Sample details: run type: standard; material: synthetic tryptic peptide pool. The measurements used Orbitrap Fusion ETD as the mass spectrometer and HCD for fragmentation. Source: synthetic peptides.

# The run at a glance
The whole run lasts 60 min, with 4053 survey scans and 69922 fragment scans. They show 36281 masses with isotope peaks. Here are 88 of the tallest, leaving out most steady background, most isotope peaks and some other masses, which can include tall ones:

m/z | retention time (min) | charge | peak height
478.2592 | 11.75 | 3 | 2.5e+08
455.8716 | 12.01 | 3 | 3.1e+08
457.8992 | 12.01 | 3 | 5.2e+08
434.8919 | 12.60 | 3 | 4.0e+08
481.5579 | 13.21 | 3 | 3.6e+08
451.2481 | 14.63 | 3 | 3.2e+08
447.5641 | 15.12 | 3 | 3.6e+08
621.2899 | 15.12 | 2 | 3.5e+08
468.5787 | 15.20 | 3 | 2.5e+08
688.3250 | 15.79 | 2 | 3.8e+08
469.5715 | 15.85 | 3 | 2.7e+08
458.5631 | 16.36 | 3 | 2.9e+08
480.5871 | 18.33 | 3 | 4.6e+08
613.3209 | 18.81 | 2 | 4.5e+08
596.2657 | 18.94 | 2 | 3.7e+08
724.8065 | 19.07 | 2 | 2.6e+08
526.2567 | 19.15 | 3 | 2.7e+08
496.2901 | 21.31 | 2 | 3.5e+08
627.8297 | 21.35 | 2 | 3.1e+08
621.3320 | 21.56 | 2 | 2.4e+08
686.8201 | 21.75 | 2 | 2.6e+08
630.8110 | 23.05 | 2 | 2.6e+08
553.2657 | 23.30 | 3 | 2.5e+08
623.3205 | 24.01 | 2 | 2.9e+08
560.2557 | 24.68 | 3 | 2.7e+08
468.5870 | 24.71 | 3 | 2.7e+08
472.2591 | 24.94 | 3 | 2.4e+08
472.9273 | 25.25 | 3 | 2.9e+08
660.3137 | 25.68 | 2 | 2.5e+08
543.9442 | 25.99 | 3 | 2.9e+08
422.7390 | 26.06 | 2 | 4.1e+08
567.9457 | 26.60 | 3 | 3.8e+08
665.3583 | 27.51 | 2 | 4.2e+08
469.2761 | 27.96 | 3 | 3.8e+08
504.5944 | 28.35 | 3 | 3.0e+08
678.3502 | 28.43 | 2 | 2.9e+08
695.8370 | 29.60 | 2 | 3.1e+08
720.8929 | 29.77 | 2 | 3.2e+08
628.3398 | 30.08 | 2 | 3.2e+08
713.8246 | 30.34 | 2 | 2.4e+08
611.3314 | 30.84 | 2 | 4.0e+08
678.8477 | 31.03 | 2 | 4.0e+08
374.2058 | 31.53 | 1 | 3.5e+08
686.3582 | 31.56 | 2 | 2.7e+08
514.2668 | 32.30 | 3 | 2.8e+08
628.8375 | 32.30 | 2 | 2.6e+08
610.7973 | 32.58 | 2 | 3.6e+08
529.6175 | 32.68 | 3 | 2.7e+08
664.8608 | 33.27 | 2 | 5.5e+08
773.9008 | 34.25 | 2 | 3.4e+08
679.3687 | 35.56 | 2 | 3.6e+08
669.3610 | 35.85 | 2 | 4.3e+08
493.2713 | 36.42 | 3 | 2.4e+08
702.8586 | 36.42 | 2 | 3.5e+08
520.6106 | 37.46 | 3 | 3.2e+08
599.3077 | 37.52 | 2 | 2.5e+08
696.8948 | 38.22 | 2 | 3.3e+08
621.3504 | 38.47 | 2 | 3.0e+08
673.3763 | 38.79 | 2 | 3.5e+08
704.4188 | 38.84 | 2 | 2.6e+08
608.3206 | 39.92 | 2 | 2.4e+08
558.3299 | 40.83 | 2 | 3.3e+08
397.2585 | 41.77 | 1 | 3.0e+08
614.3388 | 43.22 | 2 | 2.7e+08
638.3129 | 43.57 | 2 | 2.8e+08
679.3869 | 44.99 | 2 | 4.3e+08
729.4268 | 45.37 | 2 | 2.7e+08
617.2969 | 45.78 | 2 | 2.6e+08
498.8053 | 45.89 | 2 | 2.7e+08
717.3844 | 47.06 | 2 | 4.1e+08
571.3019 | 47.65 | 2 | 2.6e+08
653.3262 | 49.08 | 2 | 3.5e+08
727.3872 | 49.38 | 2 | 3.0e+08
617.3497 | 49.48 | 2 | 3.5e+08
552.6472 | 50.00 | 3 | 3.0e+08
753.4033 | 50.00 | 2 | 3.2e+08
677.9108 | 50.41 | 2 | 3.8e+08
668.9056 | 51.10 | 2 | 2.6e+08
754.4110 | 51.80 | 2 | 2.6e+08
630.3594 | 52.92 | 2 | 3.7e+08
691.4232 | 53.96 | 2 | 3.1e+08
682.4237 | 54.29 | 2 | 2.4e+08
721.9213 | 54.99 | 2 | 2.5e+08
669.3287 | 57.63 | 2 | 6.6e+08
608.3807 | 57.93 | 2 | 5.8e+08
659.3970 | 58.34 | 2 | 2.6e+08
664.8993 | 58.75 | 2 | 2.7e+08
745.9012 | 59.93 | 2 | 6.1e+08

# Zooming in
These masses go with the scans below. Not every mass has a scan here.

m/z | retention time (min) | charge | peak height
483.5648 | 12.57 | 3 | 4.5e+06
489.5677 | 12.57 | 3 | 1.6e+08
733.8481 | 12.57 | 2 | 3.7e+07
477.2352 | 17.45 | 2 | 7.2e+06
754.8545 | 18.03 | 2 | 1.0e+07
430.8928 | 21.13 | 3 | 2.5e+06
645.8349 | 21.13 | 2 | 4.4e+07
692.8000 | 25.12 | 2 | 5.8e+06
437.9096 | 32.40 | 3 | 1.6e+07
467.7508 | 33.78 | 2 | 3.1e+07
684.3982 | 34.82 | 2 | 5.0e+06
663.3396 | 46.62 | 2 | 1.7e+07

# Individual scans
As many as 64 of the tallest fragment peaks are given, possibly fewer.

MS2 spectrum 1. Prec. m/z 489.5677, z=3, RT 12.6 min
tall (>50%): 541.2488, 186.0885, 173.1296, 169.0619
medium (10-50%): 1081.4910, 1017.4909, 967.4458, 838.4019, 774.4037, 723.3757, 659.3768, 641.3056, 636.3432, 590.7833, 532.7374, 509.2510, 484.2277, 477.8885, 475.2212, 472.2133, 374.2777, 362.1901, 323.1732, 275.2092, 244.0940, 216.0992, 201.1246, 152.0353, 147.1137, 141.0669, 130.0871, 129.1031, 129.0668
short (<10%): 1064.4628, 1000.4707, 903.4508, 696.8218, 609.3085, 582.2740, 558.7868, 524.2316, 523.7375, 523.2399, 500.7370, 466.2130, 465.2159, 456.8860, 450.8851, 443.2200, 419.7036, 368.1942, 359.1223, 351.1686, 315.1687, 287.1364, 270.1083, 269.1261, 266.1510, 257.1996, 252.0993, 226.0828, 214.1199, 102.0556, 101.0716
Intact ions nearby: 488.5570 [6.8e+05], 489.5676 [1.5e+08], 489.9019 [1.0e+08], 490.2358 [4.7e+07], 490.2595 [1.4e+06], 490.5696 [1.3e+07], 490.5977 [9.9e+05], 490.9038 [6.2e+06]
Fragment matches: 101.0716 Q immonium; 102.0556 E immonium; 129.1031 y1-H2O; 130.0871 y1-NH3; 147.1137 y1; 169.0619 b2-NH3; 173.1296 int(TV-CO); 186.0885 b2; 201.1246 int(TV); 214.1199 int(VN); 216.0992 int(NE-CO); 226.0828 int(NE-H2O); 244.0940 int(NE); 257.1996 y2-H2O; 269.1261 b3-H2O; 270.1083 b3-NH3; 275.2092 y2; 287.1364 b3; 315.1687 int(TVN); 359.1223 int(NED); 362.1901 y6++; 368.1942 b4-H2O; 374.2777 y3; 419.7036 y7++; 475.2212 y8-H2O++; 484.2277 y8++; 509.2510 y9-CH4SO++; 532.7374 y9-NH3++; 541.2488 y9++; 558.7868 y10-CH4SO++; 582.2740 y10-NH3++; 590.7833 y10++; 609.3085 y11-CH4SO++; 636.3432 y5; 641.3056 y11++; 659.3768 y6-CH4SO; 696.8218 y12-NH3++; 723.3757 y6; 774.4037 y7-CH4SO; 838.4019 y7; 903.4508 y8-CH4SO; 967.4458 y8; 1017.4909 y9-CH4SO; 1064.4628 y9-NH3; 1081.4910 y9
Candidate: GQTVNEDSM(ox)DVKK, probability 0.99

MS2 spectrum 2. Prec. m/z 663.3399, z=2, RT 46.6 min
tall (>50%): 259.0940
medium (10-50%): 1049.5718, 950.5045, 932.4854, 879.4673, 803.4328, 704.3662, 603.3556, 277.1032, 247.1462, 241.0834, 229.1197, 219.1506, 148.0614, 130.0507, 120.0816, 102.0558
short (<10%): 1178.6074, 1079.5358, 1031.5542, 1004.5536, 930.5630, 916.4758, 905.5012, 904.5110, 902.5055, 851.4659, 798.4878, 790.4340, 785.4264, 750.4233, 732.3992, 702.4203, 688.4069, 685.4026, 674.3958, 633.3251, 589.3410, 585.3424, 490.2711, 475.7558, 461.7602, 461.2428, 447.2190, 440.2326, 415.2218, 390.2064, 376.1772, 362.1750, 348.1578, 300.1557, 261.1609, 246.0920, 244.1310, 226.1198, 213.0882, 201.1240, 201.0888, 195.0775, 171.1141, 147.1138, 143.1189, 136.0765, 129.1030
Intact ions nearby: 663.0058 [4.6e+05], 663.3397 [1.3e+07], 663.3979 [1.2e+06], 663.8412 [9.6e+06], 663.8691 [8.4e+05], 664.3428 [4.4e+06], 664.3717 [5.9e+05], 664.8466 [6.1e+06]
Fragment matches: 102.0558 E immonium; 120.0816 F immonium; 130.0507 y1-H2O; 143.1189 int(AV-CO); 148.0614 y1; 171.1141 int(AV); 201.0888 int(EA); 201.1240 int(VE-CO); 219.1506 a2; 229.1197 int(VE); 244.1310 int(DK); 247.1462 b2; 259.0940 y2-H2O; 261.1609 int(LF); 277.1032 y2; 300.1557 int(EAV); 348.1578 int(FEA); 362.1750 b3; 376.1772 y3; 390.2064 int(LFE); 440.2326 b7++; 447.2190 y4; 461.2428 int(LFEA); 475.7558 b8++; 490.2711 b4; 585.3424 b5-H2O; 603.3556 b5; 750.4233 b6; 851.4659 a7; 879.4673 b7; 932.4854 b8-H2O; 950.5045 b8; 1031.5542 b9-H2O; 1049.5718 b9; 1079.5358 y9; 1178.6074 b10
Candidate: FVDKLFEAVEE, probability 0.99

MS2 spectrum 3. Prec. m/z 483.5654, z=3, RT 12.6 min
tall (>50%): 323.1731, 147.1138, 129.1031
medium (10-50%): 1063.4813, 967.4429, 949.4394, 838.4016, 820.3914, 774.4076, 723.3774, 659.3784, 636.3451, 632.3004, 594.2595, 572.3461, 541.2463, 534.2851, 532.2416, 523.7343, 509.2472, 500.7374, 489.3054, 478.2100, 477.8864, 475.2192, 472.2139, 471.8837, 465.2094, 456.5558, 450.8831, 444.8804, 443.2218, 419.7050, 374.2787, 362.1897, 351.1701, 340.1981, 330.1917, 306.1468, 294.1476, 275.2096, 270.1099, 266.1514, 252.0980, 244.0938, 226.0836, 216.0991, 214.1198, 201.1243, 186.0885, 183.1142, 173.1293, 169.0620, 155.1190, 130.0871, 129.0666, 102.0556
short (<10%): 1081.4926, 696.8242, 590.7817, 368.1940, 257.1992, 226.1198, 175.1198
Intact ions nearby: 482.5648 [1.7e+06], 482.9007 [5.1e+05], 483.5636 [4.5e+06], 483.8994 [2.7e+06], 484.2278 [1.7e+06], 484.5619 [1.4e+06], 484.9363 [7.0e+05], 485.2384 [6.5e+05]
Fragment matches: none made
Candidate: not identified

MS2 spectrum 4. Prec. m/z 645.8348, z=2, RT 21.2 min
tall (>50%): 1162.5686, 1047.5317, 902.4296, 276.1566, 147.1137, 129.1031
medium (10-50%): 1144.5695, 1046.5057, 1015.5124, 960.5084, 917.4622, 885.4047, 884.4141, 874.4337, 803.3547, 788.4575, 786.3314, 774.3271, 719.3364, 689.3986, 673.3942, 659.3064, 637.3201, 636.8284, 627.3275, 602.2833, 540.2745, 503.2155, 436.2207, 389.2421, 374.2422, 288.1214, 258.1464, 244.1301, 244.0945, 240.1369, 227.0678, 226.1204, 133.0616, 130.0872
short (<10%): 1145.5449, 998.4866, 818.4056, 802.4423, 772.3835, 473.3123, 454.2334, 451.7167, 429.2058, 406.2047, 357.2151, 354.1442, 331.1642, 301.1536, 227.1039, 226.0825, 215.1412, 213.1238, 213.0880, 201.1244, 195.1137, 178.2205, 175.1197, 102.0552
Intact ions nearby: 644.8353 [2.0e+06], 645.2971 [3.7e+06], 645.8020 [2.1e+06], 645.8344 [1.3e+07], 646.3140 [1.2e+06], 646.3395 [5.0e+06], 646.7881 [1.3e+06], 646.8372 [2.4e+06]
Fragment matches: 102.0552 E immonium; 129.1031 y1-H2O; 130.0872 y1-NH3; 147.1137 y1; 226.1204 b2-H2O; 227.1039 b2-NH3; 244.1301 b2; 258.1464 y2-H2O; 276.1566 y2; 301.1536 int(VSN); 331.1642 b3; 389.2421 y3; 451.7167 b9++; 503.2155 b5; 602.2833 b6; 636.8284 p-H2O++; 637.3201 p-NH3++; 786.3314 b8-NH3; 788.4575 y7; 803.3547 b8; 874.4337 a9; 884.4141 b9-H2O; 885.4047 b9-NH3; 902.4296 b9; 960.5084 y9; 998.4866 b10-NH3; 1015.5124 b10; 1047.5317 y10; 1144.5695 b11; 1145.5449 y11-NH3; 1162.5686 y11
Candidate: KDSGDVSNVIEK, probability 0.99

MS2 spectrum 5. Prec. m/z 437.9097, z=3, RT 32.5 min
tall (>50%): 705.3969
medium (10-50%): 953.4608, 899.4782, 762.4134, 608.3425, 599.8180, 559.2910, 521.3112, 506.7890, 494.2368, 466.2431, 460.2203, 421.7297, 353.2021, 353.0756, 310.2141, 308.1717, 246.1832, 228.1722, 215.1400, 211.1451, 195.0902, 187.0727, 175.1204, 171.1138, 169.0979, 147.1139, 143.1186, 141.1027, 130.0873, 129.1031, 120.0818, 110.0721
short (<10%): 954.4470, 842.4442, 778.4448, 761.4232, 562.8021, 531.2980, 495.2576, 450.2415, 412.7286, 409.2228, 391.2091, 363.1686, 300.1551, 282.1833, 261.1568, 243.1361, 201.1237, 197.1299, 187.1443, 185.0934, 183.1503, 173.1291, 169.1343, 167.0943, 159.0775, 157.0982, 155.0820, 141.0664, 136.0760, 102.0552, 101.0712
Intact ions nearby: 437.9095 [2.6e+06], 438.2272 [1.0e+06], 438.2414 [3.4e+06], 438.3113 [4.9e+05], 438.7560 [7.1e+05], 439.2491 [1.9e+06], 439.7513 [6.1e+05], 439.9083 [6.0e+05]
Fragment matches: 101.0712 Q immonium; 102.0552 E immonium; 110.0721 H immonium; 120.0818 F immonium; 129.1031 y1-H2O; 130.0873 y1-NH3; 143.1186 int(LG-CO); 147.1139 y1; 157.0982 int(PS-CO); 159.0775 a2; 167.0943 int(GH-CO); 171.1138 int(LG); 185.0934 int(PS); 187.0727 b2; 195.0902 int(GH); 215.1400 int(EL-CO); 228.1722 y2-H2O; 243.1361 int(EL); 246.1832 y2; 261.1568 y4++; 300.1551 b3; 308.1717 int(LGH); 353.2021 y6++; 363.1686 int(SFQ); 412.7286 y7-H2O++; 421.7297 y7++; 450.2415 y8++; 460.2203 int(PSFQ); 506.7890 y9++; 521.3112 y4; 559.2910 int(PSFQV); 608.3425 y5; 705.3969 y6; 842.4442 y7; 899.4782 y8
Candidate: GELLGHPSFQVK, probability 0.99

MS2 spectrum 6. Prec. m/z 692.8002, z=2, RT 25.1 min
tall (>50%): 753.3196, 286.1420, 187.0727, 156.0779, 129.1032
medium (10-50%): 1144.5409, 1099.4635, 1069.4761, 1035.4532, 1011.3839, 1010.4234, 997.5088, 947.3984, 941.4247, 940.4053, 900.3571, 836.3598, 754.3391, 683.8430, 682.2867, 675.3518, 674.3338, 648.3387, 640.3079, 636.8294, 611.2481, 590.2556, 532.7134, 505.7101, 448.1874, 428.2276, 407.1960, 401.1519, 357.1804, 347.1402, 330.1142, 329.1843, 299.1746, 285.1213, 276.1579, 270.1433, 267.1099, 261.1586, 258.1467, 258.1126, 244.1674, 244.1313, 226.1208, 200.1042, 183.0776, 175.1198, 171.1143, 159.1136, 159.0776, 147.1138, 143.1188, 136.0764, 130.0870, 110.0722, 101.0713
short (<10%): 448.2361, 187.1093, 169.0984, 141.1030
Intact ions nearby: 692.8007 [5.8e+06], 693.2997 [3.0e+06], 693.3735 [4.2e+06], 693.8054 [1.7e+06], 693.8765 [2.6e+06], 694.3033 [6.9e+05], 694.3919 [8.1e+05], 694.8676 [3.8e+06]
Fragment matches: 101.0713 Q immonium; 110.0722 H immonium; 136.0764 Y immonium; 143.1188 int(VA-CO); 156.0779 y1; 159.0776 a2; 171.1143 int(VA); 187.0727 b2; 200.1042 int(AQ); 258.1467 a3; 267.1099 y2-H2O; 285.1213 y2; 286.1420 b3; 299.1746 int(VAQ); 329.1843 a4; 347.1402 int(AQM(ox)); 357.1804 b4; 448.1874 y3; 505.7101 y8-H2O++; 611.2481 y4; 682.2867 y5; 753.3196 y6; 836.3598 y7-CH4SO; 900.3571 y7; 1010.4234 y8-H2O; 1011.3839 y8-NH3; 1035.4532 y9-CH4SO; 1099.4635 y9
Candidate: GEVAQM(ox)AAYYEH, probability 0.99

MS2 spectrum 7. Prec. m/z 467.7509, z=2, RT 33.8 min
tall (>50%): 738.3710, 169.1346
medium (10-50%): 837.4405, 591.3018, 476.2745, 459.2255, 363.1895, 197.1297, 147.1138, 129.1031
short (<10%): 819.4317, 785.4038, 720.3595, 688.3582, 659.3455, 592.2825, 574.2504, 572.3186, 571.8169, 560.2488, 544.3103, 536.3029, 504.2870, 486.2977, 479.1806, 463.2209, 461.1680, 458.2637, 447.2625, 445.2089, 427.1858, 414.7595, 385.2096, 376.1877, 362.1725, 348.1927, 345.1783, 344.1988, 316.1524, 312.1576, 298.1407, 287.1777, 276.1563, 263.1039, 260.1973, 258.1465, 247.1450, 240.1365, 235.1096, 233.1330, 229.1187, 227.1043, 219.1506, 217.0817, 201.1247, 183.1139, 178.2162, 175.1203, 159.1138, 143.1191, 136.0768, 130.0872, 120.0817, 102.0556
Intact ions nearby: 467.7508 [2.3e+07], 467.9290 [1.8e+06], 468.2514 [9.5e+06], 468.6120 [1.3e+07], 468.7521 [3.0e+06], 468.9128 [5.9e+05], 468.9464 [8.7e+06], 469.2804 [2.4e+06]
Fragment matches: 102.0556 E immonium; 120.0817 F immonium; 129.1031 y1-H2O; 130.0872 y1-NH3; 147.1138 y1; 169.1346 a2; 183.1139 int(IS-H2O); 197.1297 b2; 201.1247 int(IS); 217.0817 int(SE); 219.1506 int(VF-CO); 229.1187 int(DI); 235.1096 int(FD-CO); 247.1450 int(VF); 258.1465 y2-H2O; 263.1039 int(FD); 276.1563 y2; 298.1407 int(DIS-H2O); 316.1524 int(DIS); 344.1988 b3; 345.1783 y3-H2O; 362.1725 int(VFD); 363.1895 y3; 376.1877 int(FDI); 458.2637 y4-H2O; 459.2255 b4; 463.2209 int(FDIS); 476.2745 y4; 591.3018 y5; 659.3455 b6; 720.3595 y6-H2O; 738.3710 y6; 819.4317 y7-H2O; 837.4405 y7
Candidate: PVFDISEK, probability 0.99

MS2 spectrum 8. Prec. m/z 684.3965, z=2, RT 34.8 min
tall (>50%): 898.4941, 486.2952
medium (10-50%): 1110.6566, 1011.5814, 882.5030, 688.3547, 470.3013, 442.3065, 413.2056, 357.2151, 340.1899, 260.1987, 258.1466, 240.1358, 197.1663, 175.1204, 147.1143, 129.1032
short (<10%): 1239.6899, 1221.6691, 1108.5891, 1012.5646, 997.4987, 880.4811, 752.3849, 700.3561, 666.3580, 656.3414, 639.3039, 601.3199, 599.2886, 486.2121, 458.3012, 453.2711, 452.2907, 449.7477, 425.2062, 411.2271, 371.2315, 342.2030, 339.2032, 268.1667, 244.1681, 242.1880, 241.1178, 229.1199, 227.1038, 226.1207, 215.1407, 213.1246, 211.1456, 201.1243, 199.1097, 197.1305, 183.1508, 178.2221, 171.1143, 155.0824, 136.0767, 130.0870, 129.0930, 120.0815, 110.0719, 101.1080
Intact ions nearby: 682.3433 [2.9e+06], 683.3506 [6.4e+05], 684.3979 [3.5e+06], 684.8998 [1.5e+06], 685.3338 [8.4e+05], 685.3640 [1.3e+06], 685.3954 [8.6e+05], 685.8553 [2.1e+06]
Fragment matches: 101.1080 a1; 129.1032 y1-H2O; 130.0870 y1-NH3; 147.1143 y1; 183.1508 int(IP-CO); 199.1097 int(PE-CO); 201.1243 int(IS); 211.1456 int(IP); 227.1038 int(PE); 229.1199 int(EV); 240.1358 b2-H2O; 241.1178 b2-NH3; 242.1880 y2-H2O; 258.1466 b2; 260.1987 y2; 339.2032 b3-H2O; 340.1899 b3-NH3; 342.2030 int(EVI); 357.2151 b3; 371.2315 y3-H2O; 413.2056 int(PISD); 442.3065 a4; 449.7477 y8++; 452.2907 b4-H2O; 453.2711 b4-NH3; 470.3013 b4; 486.2952 y4; 601.3199 y5; 639.3039 int(PISDPE); 688.3547 y6; 880.4811 y8-H2O; 882.5030 b8; 898.4941 y8; 1011.5814 y9; 1108.5891 b10; 1110.6566 y10; 1221.6691 b11; 1239.6899 y11
Candidate: KEVIPISDPELK, probability 0.99

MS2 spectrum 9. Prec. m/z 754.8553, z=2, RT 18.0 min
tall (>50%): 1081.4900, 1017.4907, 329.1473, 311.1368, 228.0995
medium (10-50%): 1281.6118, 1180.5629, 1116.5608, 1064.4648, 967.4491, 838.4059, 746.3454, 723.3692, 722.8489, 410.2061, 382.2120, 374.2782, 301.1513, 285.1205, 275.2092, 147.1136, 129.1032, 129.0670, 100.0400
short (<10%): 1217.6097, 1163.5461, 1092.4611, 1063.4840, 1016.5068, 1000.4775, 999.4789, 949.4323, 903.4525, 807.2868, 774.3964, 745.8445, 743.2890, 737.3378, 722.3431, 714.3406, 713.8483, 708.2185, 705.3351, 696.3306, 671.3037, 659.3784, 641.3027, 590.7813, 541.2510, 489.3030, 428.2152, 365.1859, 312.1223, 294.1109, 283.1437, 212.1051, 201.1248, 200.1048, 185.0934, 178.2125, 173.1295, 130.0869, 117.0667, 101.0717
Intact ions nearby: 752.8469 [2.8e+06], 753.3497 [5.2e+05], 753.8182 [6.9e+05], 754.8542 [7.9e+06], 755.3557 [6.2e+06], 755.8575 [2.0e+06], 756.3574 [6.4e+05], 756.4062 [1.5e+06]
Relative to scan 1, the neutral mass is about 42.01 Da heavier. Shared peaks include that scan's y3, y6, y7, y8, y9, y9++, y10++ and y11++. Moved by the same mass: that scan's b2 to 228.0995, b3 to 329.1473.
Fragment matches: 100.0400 b1; 101.0717 Q immonium; 129.1032 y1-H2O; 130.0869 y1-NH3; 147.1136 y1; 173.1295 int(TV-CO); 200.1048 a2; 201.1248 int(TV); 228.0995 b2; 275.2092 y2; 301.1513 a3; 311.1368 b3-H2O; 312.1223 b3-NH3; 329.1473 b3; 374.2782 y3; 410.2061 b4-H2O; 428.2152 b4; 489.3030 y4; 541.2510 y9++; 590.7813 y10++; 641.3027 y11++; 659.3784 y6-CH4SO; 671.3037 b6; 696.3306 y12-H2O++; 705.3351 y12++; 722.8489 p-CH4SO++; 723.3692 y6; 745.8445 p-H2O++; 746.3454 p-NH3++; 774.3964 y7-CH4SO; 838.4059 y7; 903.4525 y8-CH4SO; 949.4323 y8-H2O; 967.4491 y8; 1017.4907 y9-CH4SO; 1063.4840 y9-H2O; 1064.4648 y9-NH3; 1081.4900 y9; 1116.5608 y10-CH4SO; 1163.5461 y10-NH3; 1180.5629 y10; 1217.6097 y11-CH4SO; 1281.6118 y11
Candidate: (ac)-GQTVNEDSM(ox)DVKK, probability 0.99

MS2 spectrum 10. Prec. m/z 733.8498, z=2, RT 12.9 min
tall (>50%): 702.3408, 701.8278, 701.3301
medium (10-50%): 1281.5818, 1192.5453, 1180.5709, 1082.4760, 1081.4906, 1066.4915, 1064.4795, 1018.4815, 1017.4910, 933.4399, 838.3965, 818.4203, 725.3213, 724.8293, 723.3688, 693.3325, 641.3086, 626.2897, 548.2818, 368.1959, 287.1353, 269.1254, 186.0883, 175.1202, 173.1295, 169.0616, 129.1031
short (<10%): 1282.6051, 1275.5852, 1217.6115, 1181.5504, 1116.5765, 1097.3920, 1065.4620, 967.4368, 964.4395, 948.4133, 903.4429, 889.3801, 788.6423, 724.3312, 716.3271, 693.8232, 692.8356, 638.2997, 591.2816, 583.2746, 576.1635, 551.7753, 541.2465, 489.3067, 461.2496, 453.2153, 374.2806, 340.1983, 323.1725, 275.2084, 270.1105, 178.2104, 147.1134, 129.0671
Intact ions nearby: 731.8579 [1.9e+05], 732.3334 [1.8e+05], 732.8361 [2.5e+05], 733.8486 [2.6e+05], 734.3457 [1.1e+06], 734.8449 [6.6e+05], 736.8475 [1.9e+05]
Same neutral mass as scan 1, in a different charge state and at about the same time. Recurring here: scan 1's y2, y3, y6, y7, y8, y9, y9++ and y11++.
Fragment matches: 129.1031 y1-H2O; 147.1134 y1; 169.0616 b2-NH3; 186.0883 b2; 269.1254 b3-H2O; 270.1105 b3-NH3; 275.2084 y2; 287.1353 b3; 368.1959 b4-H2O; 374.2806 y3; 489.3067 y4; 541.2465 y9++; 641.3086 y11++; 723.3688 y6; 724.8293 p-H2O++; 725.3213 p-NH3++; 838.3965 y7; 903.4429 y8-CH4SO; 967.4368 y8; 1017.4910 y9-CH4SO; 1018.4815 y9-CH4SO iso1; 1064.4795 y9-NH3; 1081.4906 y9; 1082.4760 y9 iso1; 1180.5709 y10; 1217.6115 y11-CH4SO; 1281.5818 y11; 1282.6051 y11 iso1
Candidate: GQTVNEDSM(ox)DVKK, probability 0.99

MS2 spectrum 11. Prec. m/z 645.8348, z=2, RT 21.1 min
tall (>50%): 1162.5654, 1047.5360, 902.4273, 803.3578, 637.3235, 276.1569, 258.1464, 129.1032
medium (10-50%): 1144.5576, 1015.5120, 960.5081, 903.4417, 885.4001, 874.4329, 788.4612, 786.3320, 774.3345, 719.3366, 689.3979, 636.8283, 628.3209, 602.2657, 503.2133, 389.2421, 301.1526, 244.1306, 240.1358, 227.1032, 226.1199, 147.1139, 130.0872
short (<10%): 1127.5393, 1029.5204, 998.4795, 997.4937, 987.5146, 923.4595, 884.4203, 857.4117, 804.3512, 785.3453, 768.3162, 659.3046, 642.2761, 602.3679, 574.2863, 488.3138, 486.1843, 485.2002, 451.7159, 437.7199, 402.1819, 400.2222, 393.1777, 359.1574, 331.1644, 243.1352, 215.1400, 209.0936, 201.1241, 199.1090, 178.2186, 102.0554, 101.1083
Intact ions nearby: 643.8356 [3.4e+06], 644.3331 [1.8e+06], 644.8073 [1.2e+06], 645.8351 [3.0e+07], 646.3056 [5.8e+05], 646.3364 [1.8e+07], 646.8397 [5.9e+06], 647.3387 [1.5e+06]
Same precursor as scan 4 and at about the same time. Recurring here: that scan's b11, y1, y2, y3, y7, y9, y10 and y11.
Fragment matches: 101.1083 a1; 102.0554 E immonium; 129.1032 y1-H2O; 130.0872 y1-NH3; 147.1139 y1; 215.1400 int(IE-CO); 226.1199 b2-H2O; 227.1032 b2-NH3; 243.1352 int(IE); 244.1306 b2; 258.1464 y2-H2O; 276.1569 y2; 301.1526 int(VSN); 331.1644 b3; 359.1574 int(SGDV); 389.2421 y3; 393.1777 b8-H2O++; 400.2222 int(VSNV); 402.1819 b8++; 451.7159 b9++; 485.2002 b5-H2O; 486.1843 b5-NH3; 488.3138 y4; 503.2133 b5; 636.8283 p-H2O++; 637.3235 p-NH3++; 785.3453 b8-H2O; 786.3320 b8-NH3; 788.4612 y7; 803.3578 b8; 804.3512 b8 iso1; 874.4329 a9; 884.4203 b9-H2O; 885.4001 b9-NH3; 902.4273 b9; 903.4417 b9 iso1; 960.5081 y9; 987.5146 a10; 997.4937 b10-H2O; 998.4795 b10-NH3; 1015.5120 b10; 1029.5204 y10-H2O; 1047.5360 y10; 1127.5393 b11-NH3; 1144.5576 b11; 1162.5654 y11
Candidate: KDSGDVSNVIEK, probability 0.99

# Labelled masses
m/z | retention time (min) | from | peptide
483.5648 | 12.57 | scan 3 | unknown
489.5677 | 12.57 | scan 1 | GQTVNEDSM(ox)DVKK
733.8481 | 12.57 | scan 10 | GQTVNEDSM(ox)DVKK
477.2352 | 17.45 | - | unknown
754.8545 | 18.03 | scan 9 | (ac)-GQTVNEDSM(ox)DVKK
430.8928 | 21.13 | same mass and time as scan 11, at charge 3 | KDSGDVSNVIEK
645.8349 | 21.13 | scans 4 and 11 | KDSGDVSNVIEK
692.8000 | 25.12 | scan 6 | GEVAQM(ox)AAYYEH
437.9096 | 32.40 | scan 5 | GELLGHPSFQVK
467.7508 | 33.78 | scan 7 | PVFDISEK
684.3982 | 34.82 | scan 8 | KEVIPISDPELK
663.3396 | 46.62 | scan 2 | FVDKLFEAVEE